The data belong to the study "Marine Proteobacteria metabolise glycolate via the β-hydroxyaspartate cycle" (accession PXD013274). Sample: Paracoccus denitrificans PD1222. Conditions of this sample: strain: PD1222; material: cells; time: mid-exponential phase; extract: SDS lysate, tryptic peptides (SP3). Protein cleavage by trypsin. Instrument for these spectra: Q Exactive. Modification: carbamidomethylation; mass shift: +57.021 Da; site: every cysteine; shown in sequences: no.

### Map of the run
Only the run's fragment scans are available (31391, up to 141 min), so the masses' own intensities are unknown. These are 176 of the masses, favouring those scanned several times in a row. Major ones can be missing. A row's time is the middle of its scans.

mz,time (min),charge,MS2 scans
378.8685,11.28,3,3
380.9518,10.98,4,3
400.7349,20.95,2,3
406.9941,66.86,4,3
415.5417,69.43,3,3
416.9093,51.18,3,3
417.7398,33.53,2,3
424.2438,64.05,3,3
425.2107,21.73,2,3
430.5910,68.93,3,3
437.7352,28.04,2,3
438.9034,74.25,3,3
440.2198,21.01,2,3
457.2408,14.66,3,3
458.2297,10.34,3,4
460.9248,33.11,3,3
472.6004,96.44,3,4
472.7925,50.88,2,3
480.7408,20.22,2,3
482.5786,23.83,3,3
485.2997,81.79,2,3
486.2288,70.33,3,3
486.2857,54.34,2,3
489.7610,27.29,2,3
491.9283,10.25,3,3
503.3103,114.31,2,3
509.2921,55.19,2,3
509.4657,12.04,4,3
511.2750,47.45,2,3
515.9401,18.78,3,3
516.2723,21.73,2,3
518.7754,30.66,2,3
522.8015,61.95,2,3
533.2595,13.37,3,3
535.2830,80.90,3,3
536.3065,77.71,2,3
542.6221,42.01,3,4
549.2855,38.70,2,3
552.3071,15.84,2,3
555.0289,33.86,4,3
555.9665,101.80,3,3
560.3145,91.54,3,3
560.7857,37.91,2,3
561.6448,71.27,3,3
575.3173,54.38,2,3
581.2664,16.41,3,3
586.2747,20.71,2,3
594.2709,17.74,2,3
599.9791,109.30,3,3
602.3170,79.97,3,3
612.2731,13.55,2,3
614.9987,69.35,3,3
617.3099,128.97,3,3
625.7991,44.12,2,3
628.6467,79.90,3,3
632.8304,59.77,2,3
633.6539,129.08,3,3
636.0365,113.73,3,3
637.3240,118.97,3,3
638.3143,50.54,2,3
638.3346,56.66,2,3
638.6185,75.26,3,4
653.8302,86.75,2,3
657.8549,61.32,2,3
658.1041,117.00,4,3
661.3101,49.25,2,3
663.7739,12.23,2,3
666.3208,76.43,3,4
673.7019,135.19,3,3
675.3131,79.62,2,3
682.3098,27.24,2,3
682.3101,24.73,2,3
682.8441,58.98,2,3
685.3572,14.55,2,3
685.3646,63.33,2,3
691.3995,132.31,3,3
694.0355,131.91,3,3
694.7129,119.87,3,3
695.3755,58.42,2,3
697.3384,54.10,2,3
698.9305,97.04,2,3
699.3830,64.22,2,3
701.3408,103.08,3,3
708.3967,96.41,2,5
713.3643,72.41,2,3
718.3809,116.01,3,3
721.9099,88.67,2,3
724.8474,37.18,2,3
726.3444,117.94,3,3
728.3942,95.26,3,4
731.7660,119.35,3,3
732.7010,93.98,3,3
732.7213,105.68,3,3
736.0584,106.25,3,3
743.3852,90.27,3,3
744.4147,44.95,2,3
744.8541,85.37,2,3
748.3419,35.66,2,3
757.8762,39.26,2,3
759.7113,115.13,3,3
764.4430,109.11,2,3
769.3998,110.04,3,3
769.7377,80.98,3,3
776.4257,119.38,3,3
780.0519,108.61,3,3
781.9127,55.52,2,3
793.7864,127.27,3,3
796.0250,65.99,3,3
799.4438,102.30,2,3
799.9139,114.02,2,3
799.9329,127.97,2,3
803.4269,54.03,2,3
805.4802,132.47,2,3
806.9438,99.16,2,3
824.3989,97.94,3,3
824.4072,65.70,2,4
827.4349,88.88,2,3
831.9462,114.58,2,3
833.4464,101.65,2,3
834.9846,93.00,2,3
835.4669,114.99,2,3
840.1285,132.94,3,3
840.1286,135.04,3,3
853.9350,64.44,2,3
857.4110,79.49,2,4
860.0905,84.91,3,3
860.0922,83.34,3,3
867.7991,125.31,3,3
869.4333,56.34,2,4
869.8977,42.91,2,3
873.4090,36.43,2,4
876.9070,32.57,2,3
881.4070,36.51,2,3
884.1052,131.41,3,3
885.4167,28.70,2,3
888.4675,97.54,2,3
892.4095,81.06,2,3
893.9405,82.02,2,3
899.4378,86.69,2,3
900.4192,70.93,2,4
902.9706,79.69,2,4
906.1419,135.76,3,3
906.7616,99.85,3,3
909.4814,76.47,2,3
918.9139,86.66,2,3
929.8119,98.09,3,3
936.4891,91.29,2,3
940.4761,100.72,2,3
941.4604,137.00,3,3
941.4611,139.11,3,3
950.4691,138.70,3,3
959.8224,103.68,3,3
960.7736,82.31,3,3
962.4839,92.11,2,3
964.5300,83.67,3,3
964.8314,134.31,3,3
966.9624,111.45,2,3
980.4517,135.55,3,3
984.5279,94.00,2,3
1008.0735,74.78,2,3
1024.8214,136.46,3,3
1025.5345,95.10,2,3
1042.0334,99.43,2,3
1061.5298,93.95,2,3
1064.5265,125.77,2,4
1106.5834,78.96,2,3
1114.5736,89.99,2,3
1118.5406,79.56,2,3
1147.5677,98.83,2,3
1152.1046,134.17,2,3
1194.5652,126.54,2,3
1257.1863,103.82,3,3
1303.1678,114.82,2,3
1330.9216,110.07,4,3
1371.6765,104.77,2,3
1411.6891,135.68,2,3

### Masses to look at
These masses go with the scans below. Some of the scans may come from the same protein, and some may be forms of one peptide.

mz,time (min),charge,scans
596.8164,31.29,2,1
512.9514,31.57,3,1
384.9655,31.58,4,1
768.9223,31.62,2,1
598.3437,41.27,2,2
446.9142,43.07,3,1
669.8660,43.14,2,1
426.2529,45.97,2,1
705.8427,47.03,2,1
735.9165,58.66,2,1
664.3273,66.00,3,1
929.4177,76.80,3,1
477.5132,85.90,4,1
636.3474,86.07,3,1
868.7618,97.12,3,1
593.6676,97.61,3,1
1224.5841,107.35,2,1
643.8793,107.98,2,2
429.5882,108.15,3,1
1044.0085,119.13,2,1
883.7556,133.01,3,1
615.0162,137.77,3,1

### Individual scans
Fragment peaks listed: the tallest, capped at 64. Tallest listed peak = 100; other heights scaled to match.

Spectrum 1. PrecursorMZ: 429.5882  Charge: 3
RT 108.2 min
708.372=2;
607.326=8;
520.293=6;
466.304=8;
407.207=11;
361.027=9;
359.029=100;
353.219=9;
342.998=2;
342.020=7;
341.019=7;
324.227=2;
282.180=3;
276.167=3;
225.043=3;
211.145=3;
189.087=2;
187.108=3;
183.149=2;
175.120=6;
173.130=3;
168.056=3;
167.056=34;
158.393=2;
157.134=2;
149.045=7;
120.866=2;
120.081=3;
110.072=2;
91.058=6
Top hit: LPLAAITSIMTR
P(correct): 99%
Peak assignments:
| m/z | ion |
|---|---|
| 407.207 | y3 |
| 466.304 | b5 |
| 607.326 | y5 |
| 175.120 | y1 |
| 520.293 | y4 |
| 276.167 | y2 |
| 211.145 | b2 |
| 708.372 | y6 |
| 324.227 | b3 |
| 183.149 | a2 |

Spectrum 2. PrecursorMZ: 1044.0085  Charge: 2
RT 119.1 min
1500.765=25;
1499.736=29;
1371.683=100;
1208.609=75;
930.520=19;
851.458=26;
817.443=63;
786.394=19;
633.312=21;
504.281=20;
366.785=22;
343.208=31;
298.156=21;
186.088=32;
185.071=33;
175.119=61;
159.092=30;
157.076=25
Top hit: SGLSGWQYYDIALELSER
P(correct): 90%
Peak assignments:
| m/z | ion |
|---|---|
| 1371.683 | y11 |
| 1208.609 | y10 |
| 817.443 | y7 |
| 175.119 | y1 |
| 159.092 | immonium W |
| 1499.736 | y12 |
| 633.312 | y5 |
| 504.281 | y4 |
| 930.520 | y8 |

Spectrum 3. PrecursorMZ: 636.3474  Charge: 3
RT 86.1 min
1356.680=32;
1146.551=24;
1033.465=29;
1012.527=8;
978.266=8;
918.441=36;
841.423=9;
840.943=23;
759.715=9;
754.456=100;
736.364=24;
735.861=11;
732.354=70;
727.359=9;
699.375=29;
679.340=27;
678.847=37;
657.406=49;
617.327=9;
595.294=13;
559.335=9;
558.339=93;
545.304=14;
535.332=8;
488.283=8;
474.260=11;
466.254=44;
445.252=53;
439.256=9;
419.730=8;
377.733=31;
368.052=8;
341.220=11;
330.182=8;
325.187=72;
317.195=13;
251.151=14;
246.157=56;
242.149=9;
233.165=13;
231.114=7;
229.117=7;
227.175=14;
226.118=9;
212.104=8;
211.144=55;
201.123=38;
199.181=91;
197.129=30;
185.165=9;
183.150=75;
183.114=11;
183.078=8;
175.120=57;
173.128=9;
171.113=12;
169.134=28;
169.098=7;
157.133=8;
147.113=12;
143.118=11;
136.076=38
Top hit: IIPINPLIDWHEPHGR
P(correct): 99%
Peak assignments:
| m/z | ion |
|---|---|
| 199.181 | a2 |
| 325.187 | internal-PIN |
| 732.354 | y6 |
| 175.120 | y1 |
| 466.254 | y4 |
| 678.847 | y11(2+) |
| 918.441 | y7 |
| 1356.680 | y11 |
| 1033.465 | y8 |
| 1146.551 | y9 |
| 840.943 | y14(2+) |
| 227.175 | b2 |
| 595.294 | y5 |
| 735.861 | y12(2+) |
| 727.359 | y12-17(2+) |
| 439.256 | internal-PLID |

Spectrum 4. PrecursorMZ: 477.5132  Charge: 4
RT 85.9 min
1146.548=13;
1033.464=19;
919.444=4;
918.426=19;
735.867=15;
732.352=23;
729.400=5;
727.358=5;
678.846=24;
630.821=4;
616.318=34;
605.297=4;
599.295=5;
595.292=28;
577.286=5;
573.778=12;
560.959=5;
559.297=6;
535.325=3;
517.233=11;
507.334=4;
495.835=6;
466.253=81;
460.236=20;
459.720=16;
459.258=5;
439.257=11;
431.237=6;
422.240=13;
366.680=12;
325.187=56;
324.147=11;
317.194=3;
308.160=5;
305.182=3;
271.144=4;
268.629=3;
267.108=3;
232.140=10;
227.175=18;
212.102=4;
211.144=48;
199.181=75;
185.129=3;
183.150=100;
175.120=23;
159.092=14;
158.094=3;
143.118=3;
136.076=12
Same neutral mass as scan 3, at another charge and at about the same time. The peaks in common include scan 3's y4, y5, y6, y7, y8, y9, y11(2+) and y12(2+).
Top hit: IIPINPLIDWHEPHGR
P(correct): 99%
Peak assignments:
| m/z | ion |
|---|---|
| 183.150 | internal-IP-28 |
| 466.253 | y4 |
| 199.181 | a2 |
| 325.187 | internal-PIN |
| 211.144 | internal-IP |
| 595.292 | y5 |
| 678.846 | y11(2+) |
| 175.120 | y1 |
| 732.352 | y6 |
| 1033.464 | y8 |
| 918.426 | y7 |
| 227.175 | b2 |
| 459.720 | y7(2+) |
| 735.867 | y12(2+) |
| 159.092 | immonium W |
| 1146.548 | y9 |
| 422.240 | internal-PINP |
| 573.778 | y9(2+) |
| 366.680 | y6(2+) |
| 439.257 | internal-PLID |
| 517.233 | y8(2+) |
| 324.147 | internal-WH |
| 232.140 | y2 |
| 559.297 | b14(3+) |
| 560.959 | y14(3+) |
| 577.286 | y5-18 |
| 727.358 | y12-17(2+) |
| 212.102 | internal-NP |
| 535.325 | internal-PINPL |
| 267.108 | internal-HE |
| 158.094 | y1-17 |

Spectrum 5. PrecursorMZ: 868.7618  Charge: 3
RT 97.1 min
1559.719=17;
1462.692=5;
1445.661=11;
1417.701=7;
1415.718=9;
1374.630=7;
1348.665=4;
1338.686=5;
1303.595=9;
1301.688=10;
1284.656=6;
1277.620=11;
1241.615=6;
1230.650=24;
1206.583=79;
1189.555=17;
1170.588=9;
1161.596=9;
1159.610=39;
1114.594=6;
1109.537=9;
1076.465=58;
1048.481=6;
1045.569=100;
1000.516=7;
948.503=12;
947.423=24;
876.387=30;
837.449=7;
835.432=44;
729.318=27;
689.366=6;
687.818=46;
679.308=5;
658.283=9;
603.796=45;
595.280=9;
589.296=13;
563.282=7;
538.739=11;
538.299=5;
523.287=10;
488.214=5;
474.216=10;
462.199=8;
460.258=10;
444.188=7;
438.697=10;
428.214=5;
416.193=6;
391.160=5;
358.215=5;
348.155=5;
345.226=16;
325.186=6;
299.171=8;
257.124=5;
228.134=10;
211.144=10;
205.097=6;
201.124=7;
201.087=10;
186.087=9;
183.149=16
Top hit: REDEQAFAELNAANPIFVEDAVR
P(correct): 99%
Peak assignments:
| m/z | ion |
|---|---|
| 1045.569 | y9 |
| 1206.583 | b22-18(2+) |
| 1076.465 | b9 |
| 687.818 | b12(2+) |
| 835.432 | y7 |
| 1159.610 | y10 |
| 876.387 | b7 |
| 729.318 | b6 |
| 947.423 | b8 |
| 1230.650 | y11 |
| 1189.555 | b10 |
| 1559.719 | b14 |
| 345.226 | y3 |
| 183.149 | internal-PI-28 |
| 589.296 | y5 |
| 1445.661 | b13 |
| 538.739 | b9(2+) |
| 201.087 | internal-AE |
| 228.134 | internal-LN |
| 474.216 | b8(2+) |
| 211.144 | internal-PI |
| 460.258 | y4 |
| 438.697 | b7(2+) |
| 523.287 | y9(2+) |
| 1301.688 | y12 |
| 1303.595 | b11 |
| 658.283 | b5 |
| 186.087 | internal-NA |
| 595.280 | b10(2+) |
| 1415.718 | y13 |
| 299.171 | internal-LNA |
| 1374.630 | b12 |
| 1284.656 | y12-17 |
| 325.186 | internal-NPI |
| 348.155 | internal-FAE |
| 428.214 | internal-AELN |
| 257.124 | internal-NAA |
| 679.308 | b12-17(2+) |
| 358.215 | internal-PIF |

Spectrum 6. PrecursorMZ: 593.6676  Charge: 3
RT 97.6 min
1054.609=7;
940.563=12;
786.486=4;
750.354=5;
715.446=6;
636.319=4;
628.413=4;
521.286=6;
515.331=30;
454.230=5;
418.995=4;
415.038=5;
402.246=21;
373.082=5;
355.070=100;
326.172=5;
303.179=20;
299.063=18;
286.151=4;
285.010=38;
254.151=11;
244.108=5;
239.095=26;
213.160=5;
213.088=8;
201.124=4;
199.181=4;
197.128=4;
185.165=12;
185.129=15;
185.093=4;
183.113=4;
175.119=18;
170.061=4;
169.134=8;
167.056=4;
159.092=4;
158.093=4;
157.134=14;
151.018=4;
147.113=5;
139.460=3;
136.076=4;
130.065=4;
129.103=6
Top hit: ASLPDLQNGPASLIVGAR
P(correct): 90%
Peak assignments:
| m/z | ion |
|---|---|
| 515.331 | y5 |
| 402.246 | y4 |
| 303.179 | y3 |
| 175.119 | y1 |
| 940.563 | y10 |
| 254.151 | b3-18 |
| 1054.609 | y11 |
| 715.446 | y7 |
| 454.230 | internal-PDLQ |
| 326.172 | internal-LPD |
| 786.486 | y8 |
| 628.413 | y6 |
| 158.093 | y1-17 |
| 286.151 | y3-17 |

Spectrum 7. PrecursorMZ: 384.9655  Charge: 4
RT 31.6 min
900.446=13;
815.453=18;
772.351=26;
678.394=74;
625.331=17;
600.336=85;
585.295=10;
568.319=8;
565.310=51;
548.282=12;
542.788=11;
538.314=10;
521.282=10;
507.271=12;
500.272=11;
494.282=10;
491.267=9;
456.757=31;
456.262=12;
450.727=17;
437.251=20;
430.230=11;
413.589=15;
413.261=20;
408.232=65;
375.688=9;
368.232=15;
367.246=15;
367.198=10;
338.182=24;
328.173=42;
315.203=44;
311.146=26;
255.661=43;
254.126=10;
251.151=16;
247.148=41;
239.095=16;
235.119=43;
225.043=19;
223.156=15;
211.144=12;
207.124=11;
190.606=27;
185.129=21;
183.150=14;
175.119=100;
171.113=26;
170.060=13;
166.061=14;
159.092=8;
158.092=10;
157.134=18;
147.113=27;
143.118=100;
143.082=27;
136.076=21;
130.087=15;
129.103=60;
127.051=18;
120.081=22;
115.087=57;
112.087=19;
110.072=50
Top hit: GNRPLSPHLQVYR
P(correct): 99%
Peak assignments:
| m/z | ion |
|---|---|
| 175.119 | y1 |
| 600.336 | b11(2+) |
| 678.394 | y5 |
| 408.232 | y6(2+) |
| 565.310 | y4 |
| 110.072 | immonium H |
| 235.119 | internal-PH |
| 328.173 | b3 |
| 456.757 | y7(2+) |
| 311.146 | b3-17 |
| 338.182 | y2 |
| 136.076 | immonium Y |
| 437.251 | y3 |
| 112.087 | immonium R-17 |
| 815.453 | y6 |
| 251.151 | internal-HL |
| 223.156 | internal-HL-28 |
| 367.246 | internal-RPL |
| 183.150 | internal-PL-28 |
| 211.144 | internal-PL |
| 548.282 | y4-17 |
| 500.272 | y8(2+) |
| 207.124 | internal-PH-28 |
| 430.230 | b8(2+) |
| 521.282 | b5-17 |
| 538.314 | b5 |
| 158.092 | y1-17 |
| 491.267 | y8-18(2+) |

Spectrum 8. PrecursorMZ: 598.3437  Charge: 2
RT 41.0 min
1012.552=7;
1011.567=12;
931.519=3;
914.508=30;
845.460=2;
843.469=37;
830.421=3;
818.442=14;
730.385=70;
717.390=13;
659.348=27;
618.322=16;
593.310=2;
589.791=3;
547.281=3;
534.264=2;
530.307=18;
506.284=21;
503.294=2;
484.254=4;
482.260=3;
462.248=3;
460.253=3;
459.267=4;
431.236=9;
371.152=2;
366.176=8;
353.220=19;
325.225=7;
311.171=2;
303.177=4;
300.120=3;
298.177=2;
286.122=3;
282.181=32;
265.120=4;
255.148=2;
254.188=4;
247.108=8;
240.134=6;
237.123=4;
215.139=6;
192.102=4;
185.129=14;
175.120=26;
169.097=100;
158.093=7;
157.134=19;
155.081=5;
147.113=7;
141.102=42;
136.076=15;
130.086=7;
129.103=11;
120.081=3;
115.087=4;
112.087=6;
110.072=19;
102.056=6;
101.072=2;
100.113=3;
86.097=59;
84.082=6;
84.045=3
Top hit: LAPAIAEVQQR
P(correct): 99%
Peak assignments:
| m/z | ion |
|---|---|
| 169.097 | internal-AP |
| 730.385 | y6 |
| 86.097 | immonium L/I |
| 141.102 | internal-AP-28 |
| 843.469 | y7 |
| 282.181 | b3 |
| 914.508 | y8 |
| 659.348 | y5 |
| 175.120 | y1 |
| 506.284 | y9(2+) |
| 353.220 | b4 |
| 157.134 | a2 |
| 530.307 | y4 |
| 185.129 | b2 |
| 1011.567 | y9 |
| 431.236 | y3 |
| 158.093 | y1-17 |
| 325.225 | a4 |
| 112.087 | immonium R-17 |
| 240.134 | internal-APA |
| 102.056 | immonium E |
| 303.177 | y2 |
| 254.188 | a3 |
| 482.260 | internal-PAIAE |
| 84.045 | immonium E-18 |
| 101.072 | immonium Q |

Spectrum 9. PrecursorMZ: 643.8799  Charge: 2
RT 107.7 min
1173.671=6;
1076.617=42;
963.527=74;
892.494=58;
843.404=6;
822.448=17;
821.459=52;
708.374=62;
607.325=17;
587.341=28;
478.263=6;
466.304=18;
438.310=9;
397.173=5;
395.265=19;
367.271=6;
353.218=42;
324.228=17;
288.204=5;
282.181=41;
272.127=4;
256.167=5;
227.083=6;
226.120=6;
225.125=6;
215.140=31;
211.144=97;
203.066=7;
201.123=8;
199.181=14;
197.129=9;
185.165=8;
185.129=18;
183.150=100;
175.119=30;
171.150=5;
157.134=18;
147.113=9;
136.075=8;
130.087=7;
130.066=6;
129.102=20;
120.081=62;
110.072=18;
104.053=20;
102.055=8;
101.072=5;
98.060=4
Same neutral mass as scan 1, at another charge and at about the same time. The peaks in common include scan 1's b2, b3, b5, y1, y5 and y6.
Top hit: LPLAAITSIMTR
P(correct): 99%
Peak assignments:
| m/z | ion |
|---|---|
| 183.150 | a2 |
| 211.144 | b2 |
| 963.527 | y9 |
| 708.374 | y6 |
| 892.494 | y8 |
| 821.459 | y7 |
| 1076.617 | y10 |
| 353.218 | internal-PLAA |
| 282.181 | internal-PLA |
| 215.140 | internal-IT |
| 175.119 | y1 |
| 587.341 | y11(2+) |
| 104.053 | immonium M |
| 395.265 | b4 |
| 185.129 | internal-LA |
| 157.134 | internal-LA-28 |
| 466.304 | b5 |
| 607.325 | y5 |
| 324.228 | b3 |
| 197.129 | internal-IT-18 |
| 438.310 | a5 |
| 201.123 | internal-SI |
| 367.271 | a4 |
| 1173.671 | y11 |
| 256.167 | internal-LAA |

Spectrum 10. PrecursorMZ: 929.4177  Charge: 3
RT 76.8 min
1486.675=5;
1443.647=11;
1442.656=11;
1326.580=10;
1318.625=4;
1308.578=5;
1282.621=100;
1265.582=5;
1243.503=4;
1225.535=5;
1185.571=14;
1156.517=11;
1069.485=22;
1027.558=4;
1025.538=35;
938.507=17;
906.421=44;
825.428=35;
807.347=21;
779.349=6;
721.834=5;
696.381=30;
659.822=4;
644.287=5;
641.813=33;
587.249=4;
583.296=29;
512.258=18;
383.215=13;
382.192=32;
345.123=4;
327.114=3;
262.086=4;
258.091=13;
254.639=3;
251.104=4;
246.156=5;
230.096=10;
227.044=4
Top hit: IMHFDYVYSSTCPCSLELAEHAR
P(correct): 99%
Peak assignments:
| m/z | ion |
|---|---|
| 1282.621 | y11 |
| 906.421 | b7 |
| 825.428 | y7 |
| 1025.538 | y9 |
| 641.813 | y11(2+) |
| 382.192 | b3 |
| 696.381 | y6 |
| 583.296 | y5 |
| 1069.485 | b8 |
| 807.347 | b6 |
| 512.258 | y4 |
| 938.507 | y8 |
| 1185.571 | y10 |
| 258.091 | internal-CP |
| 383.215 | y3 |
| 1156.517 | b9 |
| 1442.656 | y12 |
| 230.096 | internal-CP-28 |
| 1326.580 | b11-18 |
| 644.287 | b5 |
| 721.834 | y12(2+) |
| 246.156 | y2 |
| 1225.535 | b10-18 |
| 251.104 | internal-YS |
| 587.249 | internal-PCSLE |
| 345.123 | internal-PCS |
| 262.086 | internal-TC |
| 327.114 | internal-PCS-18 |

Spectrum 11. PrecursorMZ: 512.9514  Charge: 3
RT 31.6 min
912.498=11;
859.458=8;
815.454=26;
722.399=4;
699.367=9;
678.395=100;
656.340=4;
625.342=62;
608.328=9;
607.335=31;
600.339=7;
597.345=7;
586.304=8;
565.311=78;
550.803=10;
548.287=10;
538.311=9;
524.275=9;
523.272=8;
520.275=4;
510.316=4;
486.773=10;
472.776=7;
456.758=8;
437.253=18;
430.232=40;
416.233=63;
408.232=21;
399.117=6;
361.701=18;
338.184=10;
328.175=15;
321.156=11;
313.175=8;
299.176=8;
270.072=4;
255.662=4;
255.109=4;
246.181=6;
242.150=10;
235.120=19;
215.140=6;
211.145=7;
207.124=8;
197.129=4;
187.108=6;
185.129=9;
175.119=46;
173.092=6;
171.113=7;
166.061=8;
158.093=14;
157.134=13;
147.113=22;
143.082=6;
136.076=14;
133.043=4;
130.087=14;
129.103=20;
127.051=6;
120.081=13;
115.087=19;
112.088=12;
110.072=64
Same neutral mass as scan 7, at another charge and at about the same time. Recurring here: scan 7's y1, y2, y3, y4, y5, y6, y6(2+) and y7(2+).
Top hit: GNRPLSPHLQVYR
P(correct): 99%
Peak assignments:
| m/z | ion |
|---|---|
| 678.395 | y5 |
| 565.311 | y4 |
| 110.072 | immonium H |
| 625.342 | b6 |
| 175.119 | y1 |
| 430.232 | b8(2+) |
| 607.335 | b6-18 |
| 815.454 | y6 |
| 408.232 | y6(2+) |
| 235.120 | internal-PH |
| 437.253 | y3 |
| 361.701 | b7(2+) |
| 328.175 | b3 |
| 136.076 | immonium Y |
| 158.093 | y1-17 |
| 112.088 | immonium R-17 |
| 912.498 | y7 |
| 321.156 | y2-17 |
| 338.184 | y2 |
| 242.150 | internal-LQ |
| 548.287 | y4-17 |
| 550.803 | b10(2+) |
| 486.773 | b9(2+) |
| 538.311 | b5 |
| 313.175 | b6(2+) |
| 859.458 | b8 |
| 207.124 | internal-PH-28 |
| 456.758 | y7(2+) |
| 597.345 | a6 |
| 211.145 | internal-PL |
| 600.339 | b11(2+) |
| 722.399 | b7 |
| 510.316 | a5 |

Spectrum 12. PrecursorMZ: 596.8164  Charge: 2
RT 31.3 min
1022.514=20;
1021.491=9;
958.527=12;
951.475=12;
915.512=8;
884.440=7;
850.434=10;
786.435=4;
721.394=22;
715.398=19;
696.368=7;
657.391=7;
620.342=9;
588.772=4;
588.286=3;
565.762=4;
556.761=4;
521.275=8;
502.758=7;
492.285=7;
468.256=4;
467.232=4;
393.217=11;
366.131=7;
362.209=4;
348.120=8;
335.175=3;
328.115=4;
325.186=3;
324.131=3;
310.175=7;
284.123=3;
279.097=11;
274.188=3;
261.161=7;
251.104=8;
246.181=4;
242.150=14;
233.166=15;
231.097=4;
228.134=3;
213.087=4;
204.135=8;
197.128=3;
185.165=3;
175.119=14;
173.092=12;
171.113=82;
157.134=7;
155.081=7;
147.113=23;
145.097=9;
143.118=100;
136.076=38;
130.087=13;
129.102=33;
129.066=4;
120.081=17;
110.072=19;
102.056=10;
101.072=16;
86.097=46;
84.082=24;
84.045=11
Top hit: AVATETQVM[Oxidation]VK
P(correct): 99%
Peak assignments:
| m/z | ion |
|---|---|
| 143.118 | a2 |
| 171.113 | b2 |
| 129.102 | y1-18 |
| 84.082 | immonium K-17 |
| 147.113 | y1 |
| 721.394 | y6 |
| 1022.514 | y9 |
| 101.072 | immonium Q |
| 242.150 | b3 |
| 130.087 | y1-17 |
| 958.527 | y9-64 |
| 951.475 | y8 |
| 173.092 | internal-AT |
| 393.217 | y3 |
| 84.045 | immonium E-18 |
| 102.056 | immonium E |
| 850.434 | y7 |
| 145.097 | internal-AT-28 |
| 620.342 | y5 |
| 492.285 | y4 |
| 155.081 | internal-AT-18 |
| 657.391 | y6-64 |
| 502.758 | y9-18(2+) |
| 231.097 | internal-TE |
| 786.435 | y7-64 |
| 246.181 | y2 |
| 213.087 | internal-TE-18 |
| 325.186 | b4-18 |
| 228.134 | internal-QV |

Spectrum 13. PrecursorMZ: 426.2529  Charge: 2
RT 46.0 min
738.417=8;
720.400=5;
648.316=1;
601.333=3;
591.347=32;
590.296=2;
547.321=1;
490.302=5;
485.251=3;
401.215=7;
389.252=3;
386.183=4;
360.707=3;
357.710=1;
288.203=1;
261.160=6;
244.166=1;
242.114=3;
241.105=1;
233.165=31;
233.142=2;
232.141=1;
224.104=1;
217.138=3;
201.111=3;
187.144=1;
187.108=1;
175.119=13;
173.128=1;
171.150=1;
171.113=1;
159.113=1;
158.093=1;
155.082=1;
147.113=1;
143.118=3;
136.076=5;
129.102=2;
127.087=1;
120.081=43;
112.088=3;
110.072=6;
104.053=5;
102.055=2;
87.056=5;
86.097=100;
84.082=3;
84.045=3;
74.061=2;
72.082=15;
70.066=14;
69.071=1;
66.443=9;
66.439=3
Top hit: LFTTTLR
P(correct): 99%
Peak assignments:
| m/z | ion |
|---|---|
| 86.097 | immonium L/I |
| 120.081 | immonium F |
| 591.347 | y5 |
| 233.165 | a2 |
| 175.119 | y1 |
| 738.417 | y6 |
| 261.160 | b2 |
| 490.302 | y4 |
| 720.400 | y6-18 |
| 389.252 | y3 |
| 360.707 | y6-18(2+) |
| 112.088 | immonium R-17 |
| 74.061 | immonium T |
| 158.093 | y1-17 |
| 288.203 | y2 |

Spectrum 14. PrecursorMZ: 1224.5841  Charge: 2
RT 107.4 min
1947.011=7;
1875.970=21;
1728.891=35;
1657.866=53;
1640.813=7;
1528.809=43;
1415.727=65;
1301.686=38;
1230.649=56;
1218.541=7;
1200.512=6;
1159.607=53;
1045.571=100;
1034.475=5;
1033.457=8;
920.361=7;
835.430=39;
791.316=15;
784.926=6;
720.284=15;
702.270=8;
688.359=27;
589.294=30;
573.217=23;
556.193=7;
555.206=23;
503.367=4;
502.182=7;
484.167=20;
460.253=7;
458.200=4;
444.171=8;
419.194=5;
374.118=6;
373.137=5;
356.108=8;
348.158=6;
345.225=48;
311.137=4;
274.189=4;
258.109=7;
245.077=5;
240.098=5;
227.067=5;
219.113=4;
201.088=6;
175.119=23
Relative to scan 5, this peptide measures about 156.11 Da lighter. Shared peaks include that scan's y4, y5, y7, y9, y10, y11, y12 and y13. Moved by the same mass: scan 5's b5 to 502.182 (b4 here), b6 to 573.217 (b5 here), b7 to 720.284 (b6 here), b8 to 791.316 (b7 here), b9 to 920.361 (b8 here).
Top hit: EDEQAFAELNAANPIFVEDAVR
P(correct): 99%
Peak assignments:
| m/z | ion |
|---|---|
| 1045.571 | y9 |
| 1415.727 | y13 |
| 1230.649 | y11 |
| 1159.607 | y10 |
| 1657.866 | y15 |
| 345.225 | y3 |
| 1528.809 | y14 |
| 835.430 | y7 |
| 1301.686 | y12 |
| 1728.891 | y16 |
| 589.294 | y5 |
| 688.359 | y6 |
| 573.217 | b5 |
| 175.119 | y1 |
| 555.206 | b5-18 |
| 1875.970 | y17 |
| 484.167 | b4-18 |
| 720.284 | b6 |
| 791.316 | b7 |
| 356.108 | b3-18 |
| 702.270 | b6-18 |
| 444.171 | internal-DEQA |
| 1033.457 | b9 |
| 920.361 | b8 |
| 460.253 | y4 |
| 1218.541 | b11 |
| 502.182 | b4 |
| 1947.011 | y18 |
| 258.109 | internal-EQ |
| 556.193 | b5-17 |
| 1640.813 | y15-17 |
| 201.088 | internal-AE |
| 1200.512 | b11-18 |
| 348.158 | internal-FAE |
| 374.118 | b3 |
| 373.137 | internal-DEQ |
| 419.194 | internal-AFAE |
| 227.067 | b2-18 |
| 245.077 | b2 |
| 240.098 | internal-EQ-18 |
| 219.113 | internal-AF |
| 274.189 | y2 |

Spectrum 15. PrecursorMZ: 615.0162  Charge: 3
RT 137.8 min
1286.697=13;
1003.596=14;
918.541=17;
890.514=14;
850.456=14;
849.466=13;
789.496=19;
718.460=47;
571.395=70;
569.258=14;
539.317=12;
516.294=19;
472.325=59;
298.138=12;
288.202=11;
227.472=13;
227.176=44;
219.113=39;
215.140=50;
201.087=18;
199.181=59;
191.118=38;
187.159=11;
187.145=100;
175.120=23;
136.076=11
Top hit: TLAGLTPAEAEAFVALLR
P(correct): 99%
Peak assignments:
| m/z | ion |
|---|---|
| 187.145 | a2 |
| 571.395 | y5 |
| 472.325 | y4 |
| 199.181 | internal-LL-28 |
| 215.140 | b2 |
| 718.460 | y6 |
| 227.176 | internal-LL |
| 219.113 | internal-AF |
| 191.118 | internal-AF-28 |
| 175.120 | y1 |
| 789.496 | y7 |
| 201.087 | internal-AE |
| 918.541 | y8 |
| 569.258 | internal-PAEAEA |
| 1286.697 | y12 |
| 298.138 | internal-PAE |
| 539.317 | b6-18 |
| 288.202 | y2 |

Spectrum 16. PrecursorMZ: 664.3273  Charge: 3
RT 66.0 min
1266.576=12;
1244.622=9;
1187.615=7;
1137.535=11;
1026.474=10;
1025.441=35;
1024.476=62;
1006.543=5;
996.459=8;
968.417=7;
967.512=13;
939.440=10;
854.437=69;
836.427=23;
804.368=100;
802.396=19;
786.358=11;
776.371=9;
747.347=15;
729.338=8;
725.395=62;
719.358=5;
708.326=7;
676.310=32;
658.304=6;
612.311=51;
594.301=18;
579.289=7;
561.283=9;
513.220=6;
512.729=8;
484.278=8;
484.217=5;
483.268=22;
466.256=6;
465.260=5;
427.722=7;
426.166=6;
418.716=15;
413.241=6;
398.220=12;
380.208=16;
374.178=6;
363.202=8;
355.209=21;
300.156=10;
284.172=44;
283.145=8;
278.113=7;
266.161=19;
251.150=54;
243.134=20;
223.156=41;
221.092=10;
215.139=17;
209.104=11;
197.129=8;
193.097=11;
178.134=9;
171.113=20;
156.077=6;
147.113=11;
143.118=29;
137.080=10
Top hit: HLFYDAGYGLEIEQAHK
P(correct): 99%
Peak assignments:
| m/z | ion |
|---|---|
| 804.368 | b7 |
| 854.437 | y7 |
| 725.395 | y6 |
| 251.150 | b2 |
| 612.311 | y5 |
| 284.172 | y2 |
| 223.156 | a2 |
| 676.310 | b5 |
| 143.118 | internal-GL-28 |
| 836.427 | y7-18 |
| 483.268 | y4 |
| 355.209 | y3 |
| 171.113 | internal-GL |
| 243.134 | internal-LE |
| 266.161 | y2-18 |
| 594.301 | y10(2+) |
| 215.139 | internal-LE-28 |
| 380.208 | b3-18 |
| 418.716 | y7-18(2+) |
| 747.347 | b6 |
| 967.512 | y8 |
| 1266.576 | b11 |
| 398.220 | b3 |
| 209.104 | internal-AH |
| 193.097 | internal-GY-28 |
| 1137.535 | b10 |
| 147.113 | y1 |
| 786.358 | b7-18 |
| 300.156 | internal-GLE |
| 221.092 | internal-GY |
| 561.283 | b4 |
| 776.371 | a7 |
| 1244.622 | y11 |
| 512.729 | b9(2+) |
| 363.202 | y6(2+) |
| 729.338 | b6-18 |
| 427.722 | y7(2+) |
| 1187.615 | y10 |
| 278.113 | internal-GYG |
| 426.166 | internal-FYD |
| 658.304 | b5-18 |
| 413.241 | internal-GLEI |
| 374.178 | b6(2+) |
| 465.260 | y4-18 |
| 484.217 | b8(2+) |

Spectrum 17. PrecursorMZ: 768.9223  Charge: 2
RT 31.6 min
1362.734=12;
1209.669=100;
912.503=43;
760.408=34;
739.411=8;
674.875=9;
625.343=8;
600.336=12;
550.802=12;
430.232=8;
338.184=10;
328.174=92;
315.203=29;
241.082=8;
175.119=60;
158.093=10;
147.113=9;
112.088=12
The same neutral mass as scan 11, at another charge and at about the same time. The peaks in common include scan 11's b3, b6, b8(2+), b10(2+), b11(2+), y1, y2 and y7.
Top hit: GNRPLSPHLQVYR
P(correct): 99%
Peak assignments:
| m/z | ion |
|---|---|
| 1209.669 | y10 |
| 328.174 | b3 |
| 175.119 | y1 |
| 912.503 | y7 |
| 760.408 | parent-17(2+) |
| 112.088 | immonium R-17 |
| 1362.734 | b12 |
| 600.336 | b11(2+) |
| 550.802 | b10(2+) |
| 158.093 | y1-17 |
| 338.184 | y2 |
| 674.875 | y11-17(2+) |
| 625.343 | b6 |
| 430.232 | b8(2+) |

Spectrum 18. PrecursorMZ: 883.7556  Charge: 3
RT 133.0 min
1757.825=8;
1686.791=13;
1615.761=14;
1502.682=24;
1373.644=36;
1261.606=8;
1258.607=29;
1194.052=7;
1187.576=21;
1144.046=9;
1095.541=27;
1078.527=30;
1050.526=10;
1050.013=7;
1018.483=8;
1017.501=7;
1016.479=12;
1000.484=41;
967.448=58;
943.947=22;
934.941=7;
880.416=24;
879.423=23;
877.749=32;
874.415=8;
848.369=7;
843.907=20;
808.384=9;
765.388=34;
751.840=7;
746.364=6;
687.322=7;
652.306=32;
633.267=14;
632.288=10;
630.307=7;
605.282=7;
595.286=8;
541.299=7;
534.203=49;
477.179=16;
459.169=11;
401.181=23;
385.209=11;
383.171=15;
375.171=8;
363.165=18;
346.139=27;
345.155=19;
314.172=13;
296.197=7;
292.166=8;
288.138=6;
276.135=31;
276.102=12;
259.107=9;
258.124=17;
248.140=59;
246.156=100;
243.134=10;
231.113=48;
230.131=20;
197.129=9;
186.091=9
Top hit: QFSMGVLEAALEDYKSDLGSFDAR
P(correct): 99%
Peak assignments:
| m/z | ion |
|---|---|
| 246.156 | y2 |
| 248.140 | a2 |
| 967.448 | y9 |
| 534.203 | b5-17 |
| 1000.484 | y18(2+) |
| 1373.644 | y12 |
| 765.388 | y7 |
| 877.749 | parent-18(3+) |
| 652.306 | y6 |
| 276.135 | b2 |
| 1078.527 | y20(2+) |
| 1258.607 | y11 |
| 1095.541 | y10 |
| 346.139 | b3-17 |
| 880.416 | y8 |
| 1502.682 | y13 |
| 879.423 | y16(2+) |
| 943.947 | y17(2+) |
| 1187.576 | y22(2+) |
| 843.907 | y15(2+) |
| 345.155 | b3-18 |
| 363.165 | b3 |
| 258.124 | b2-18 |
| 477.179 | b4-17 |
| 1615.761 | y14 |
| 633.267 | b6-17 |
| 1686.791 | y15 |
| 314.172 | internal-LEA |
| 276.102 | internal-SMG |
| 1016.479 | b10-18 |
| 385.209 | internal-LEAA |
| 632.288 | b6-18 |
| 243.134 | internal-LE |
| 808.384 | y14(2+) |
| 259.107 | b2-17 |
| 1144.046 | y21(2+) |
| 1757.825 | y16 |
| 375.171 | internal-SMGV |
| 874.415 | b8-18 |
| 595.286 | y5 |
| 292.166 | internal-YK |
| 934.941 | y17-18(2+) |
| 751.840 | y13(2+) |
| 1194.052 | b22-17(2+) |
| 1050.013 | y19(2+) |
| 687.322 | y12(2+) |
| 288.138 | internal-MGV |
| 746.364 | b7-17 |

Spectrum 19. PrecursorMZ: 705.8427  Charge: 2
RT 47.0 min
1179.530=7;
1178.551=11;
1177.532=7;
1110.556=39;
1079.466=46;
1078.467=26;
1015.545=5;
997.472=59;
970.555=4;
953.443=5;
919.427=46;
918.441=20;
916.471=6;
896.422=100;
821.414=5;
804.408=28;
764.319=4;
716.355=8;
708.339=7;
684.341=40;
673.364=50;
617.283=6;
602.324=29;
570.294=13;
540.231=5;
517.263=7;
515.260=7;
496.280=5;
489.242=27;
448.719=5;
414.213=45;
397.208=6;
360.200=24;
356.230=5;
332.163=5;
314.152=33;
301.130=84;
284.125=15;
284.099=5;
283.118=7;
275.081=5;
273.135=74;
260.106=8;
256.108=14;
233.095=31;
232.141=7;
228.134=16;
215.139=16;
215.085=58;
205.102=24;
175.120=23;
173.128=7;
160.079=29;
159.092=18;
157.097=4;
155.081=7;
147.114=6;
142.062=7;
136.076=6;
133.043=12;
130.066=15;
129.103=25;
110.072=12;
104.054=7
Top hit: NWITPDGGPGPSGR
P(correct): 99%
Peak assignments:
| m/z | ion |
|---|---|
| 896.422 | y10 |
| 301.130 | b2 |
| 273.135 | a2 |
| 997.472 | y11 |
| 414.213 | b3 |
| 684.341 | y8 |
| 1110.556 | y12 |
| 175.120 | y1 |
| 159.092 | immonium W |
| 215.139 | internal-IT |
| 570.294 | y6 |
| 232.141 | y2 |
| 283.118 | b2-18 |
| 1179.530 | b12 |
| 155.081 | internal-GP |
| 515.260 | b4 |
| 284.099 | b2-17 |
| 448.719 | y10(2+) |

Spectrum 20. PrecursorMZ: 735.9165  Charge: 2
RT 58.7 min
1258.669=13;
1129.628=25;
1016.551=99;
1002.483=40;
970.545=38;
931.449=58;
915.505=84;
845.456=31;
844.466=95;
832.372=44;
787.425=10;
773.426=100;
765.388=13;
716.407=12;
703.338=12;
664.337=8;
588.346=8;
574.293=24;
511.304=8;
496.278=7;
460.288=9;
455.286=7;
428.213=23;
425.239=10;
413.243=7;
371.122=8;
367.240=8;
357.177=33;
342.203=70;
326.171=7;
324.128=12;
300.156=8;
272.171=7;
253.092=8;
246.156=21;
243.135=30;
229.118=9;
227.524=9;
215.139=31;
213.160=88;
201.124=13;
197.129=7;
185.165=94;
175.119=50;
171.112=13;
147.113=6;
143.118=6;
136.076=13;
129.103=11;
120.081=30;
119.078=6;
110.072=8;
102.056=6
Top hit: VLELTAAGQQTLAR
P(correct): 99%
Peak assignments:
| m/z | ion |
|---|---|
| 773.426 | y7 |
| 1016.551 | y10 |
| 844.466 | y8 |
| 185.165 | a2 |
| 213.160 | b2 |
| 915.505 | y9 |
| 342.203 | b3 |
| 175.119 | y1 |
| 215.139 | internal-LT |
| 243.135 | internal-LE |
| 1129.628 | y11 |
| 246.156 | y2 |
| 1258.669 | y12 |
| 716.407 | y6 |
| 460.288 | y4 |
| 588.346 | y5 |
| 455.286 | b4 |
| 197.129 | internal-LT-18 |
| 102.056 | immonium E |

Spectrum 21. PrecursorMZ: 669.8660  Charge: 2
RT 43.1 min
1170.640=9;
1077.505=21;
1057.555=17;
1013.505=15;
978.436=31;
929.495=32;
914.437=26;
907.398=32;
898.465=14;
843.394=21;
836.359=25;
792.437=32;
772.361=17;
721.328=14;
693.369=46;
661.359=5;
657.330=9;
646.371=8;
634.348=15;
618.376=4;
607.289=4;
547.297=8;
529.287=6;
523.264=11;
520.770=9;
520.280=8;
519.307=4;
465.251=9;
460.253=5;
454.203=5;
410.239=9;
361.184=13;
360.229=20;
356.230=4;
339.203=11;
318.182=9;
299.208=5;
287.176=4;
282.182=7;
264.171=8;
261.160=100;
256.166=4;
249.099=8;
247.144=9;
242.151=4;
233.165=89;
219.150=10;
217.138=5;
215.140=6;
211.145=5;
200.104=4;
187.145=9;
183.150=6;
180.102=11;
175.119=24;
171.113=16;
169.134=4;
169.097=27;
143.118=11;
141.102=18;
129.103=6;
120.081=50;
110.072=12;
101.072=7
Top hit: APIQHVGISNFR
P(correct): 99%
Peak assignments:
| m/z | ion |
|---|---|
| 120.081 | immonium F |
| 693.369 | y6 |
| 929.495 | y8 |
| 792.437 | y7 |
| 169.097 | b2 |
| 175.119 | y1 |
| 141.102 | a2 |
| 1057.555 | y9 |
| 634.348 | y11(2+) |
| 110.072 | immonium H |
| 339.203 | internal-PIQ |
| 523.264 | y4 |
| 465.251 | y8(2+) |
| 410.239 | b4 |
| 1170.640 | y10 |
| 520.770 | y9-17(2+) |
| 264.171 | b3-18 |
| 646.371 | b6 |
| 520.280 | y9-18(2+) |
| 547.297 | b5 |
| 282.182 | b3 |
| 101.072 | immonium Q |
| 529.287 | y9(2+) |
| 661.359 | parent-17(2+) |
| 519.307 | a5 |
| 618.376 | a6 |
Probable second peptide in the scan: LFVAANNM[Oxidation]VGER/2 at m/z 668.84, with b2 261.160, b3 360.229, y3 361.184, y4 460.253, y5 607.289, y6 721.328

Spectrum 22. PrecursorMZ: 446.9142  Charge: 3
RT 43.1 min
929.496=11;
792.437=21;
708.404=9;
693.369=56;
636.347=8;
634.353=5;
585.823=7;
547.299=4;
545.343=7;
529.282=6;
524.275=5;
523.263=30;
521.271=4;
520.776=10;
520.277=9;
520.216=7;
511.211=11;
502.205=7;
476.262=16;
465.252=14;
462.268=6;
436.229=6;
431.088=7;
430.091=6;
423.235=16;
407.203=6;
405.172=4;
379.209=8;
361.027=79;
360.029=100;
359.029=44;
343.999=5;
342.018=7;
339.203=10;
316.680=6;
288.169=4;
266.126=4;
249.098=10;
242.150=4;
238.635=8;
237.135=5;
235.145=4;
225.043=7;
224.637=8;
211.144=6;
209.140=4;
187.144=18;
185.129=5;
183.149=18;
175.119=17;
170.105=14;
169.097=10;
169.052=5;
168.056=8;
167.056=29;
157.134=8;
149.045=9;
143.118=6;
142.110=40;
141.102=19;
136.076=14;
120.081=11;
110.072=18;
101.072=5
Same neutral mass as scan 21, in a different charge state and at about the same time. Recurring here: scan 21's y1, y4, y6, y7, y8, y8(2+), y9(2+) and y11(2+).
Top hit: APIQHVGISNFR
P(correct): 99%
Peak assignments:
| m/z | ion |
|---|---|
| 693.369 | y6 |
| 523.263 | y4 |
| 792.437 | y7 |
| 141.102 | a2 |
| 110.072 | immonium H |
| 175.119 | y1 |
| 476.262 | internal-PIQH |
| 423.235 | y11(3+) |
| 465.252 | y8(2+) |
| 929.496 | y8 |
| 120.081 | immonium F |
| 169.097 | b2 |
| 339.203 | internal-PIQ |
| 520.776 | y9-18(2+) 13C |
| 520.277 | y9-18(2+) |
| 636.347 | y5 |
| 379.209 | internal-IQH |
| 585.823 | y10(2+) |
| 529.282 | y9(2+) |
| 436.229 | y3 |
| 634.353 | y11(2+) |
| 101.072 | immonium Q |
| 547.299 | b5 |

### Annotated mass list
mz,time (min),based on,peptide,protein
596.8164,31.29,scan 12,AVATETQVM[Oxidation]VK,folE2
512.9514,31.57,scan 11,GNRPLSPHLQVYR,sdhC
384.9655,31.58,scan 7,GNRPLSPHLQVYR,sdhC
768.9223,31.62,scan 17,GNRPLSPHLQVYR,sdhC
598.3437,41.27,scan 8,LAPAIAEVQQR,"Transcriptional regulator, MarR family (A1B7R3)"
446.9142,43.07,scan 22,APIQHVGISNFR,folE2
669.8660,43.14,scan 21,APIQHVGISNFR,folE2
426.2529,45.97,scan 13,LFTTTLR,Putative glutathione S-transferase (A1B2T5)
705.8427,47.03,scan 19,NWITPDGGPGPSGR,Putative glutathione S-transferase (A1B2T5)
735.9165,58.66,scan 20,VLELTAAGQQTLAR,"Transcriptional regulator, MarR family (A1B7R3)"
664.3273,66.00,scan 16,HLFYDAGYGLEIEQAHK,sdhC
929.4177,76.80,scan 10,IMHFDYVYSSTCPCSLELAEHAR,folE2
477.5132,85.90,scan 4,IIPINPLIDWHEPHGR,Putative glutathione S-transferase (A1B2T5)
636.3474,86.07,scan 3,IIPINPLIDWHEPHGR,Putative glutathione S-transferase (A1B2T5)
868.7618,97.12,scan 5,REDEQAFAELNAANPIFVEDAVR,folE2
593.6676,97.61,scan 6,ASLPDLQNGPASLIVGAR,folE2
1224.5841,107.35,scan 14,EDEQAFAELNAANPIFVEDAVR,folE2
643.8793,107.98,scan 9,LPLAAITSIMTR,sdhC
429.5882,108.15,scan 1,LPLAAITSIMTR,sdhC
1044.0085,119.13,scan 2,SGLSGWQYYDIALELSER,folE2
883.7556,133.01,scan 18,QFSMGVLEAALEDYKSDLGSFDAR,folE2
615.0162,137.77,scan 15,TLAGLTPAEAEAFVALLR,"Transcriptional regulator, MarR family (A1B7R3)"

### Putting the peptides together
- Scans 1, 7, 9, 11, 16 and 17: 3 peptides of Succinate dehydrogenase cytochrome b556 subunit (sdhC, Q59659). These scans cover residues 7-31 and 91-107 of its 130 residues.
- Scans 2, 5, 6, 10, 12, 14, 18, 21 and 22: 8 peptides of GTP cyclohydrolase FolE2 (folE2, A1BA17). These scans cover residues 32-61, 109-132, 148-165, 172-194 and 233-266 of its 321 residues.
- Scans 3, 4, 13 and 19: 3 peptides of Putative glutathione S-transferase (Pden_1732, A1B2T5). These scans cover residues 32-45, 242-248 and 308-323 of its 324 residues.
- Scans 8, 15 and 20: 3 peptides of Transcriptional regulator, MarR family (Pden_3487, A1B7R3). These scans cover residues 126-168 of its 190 residues.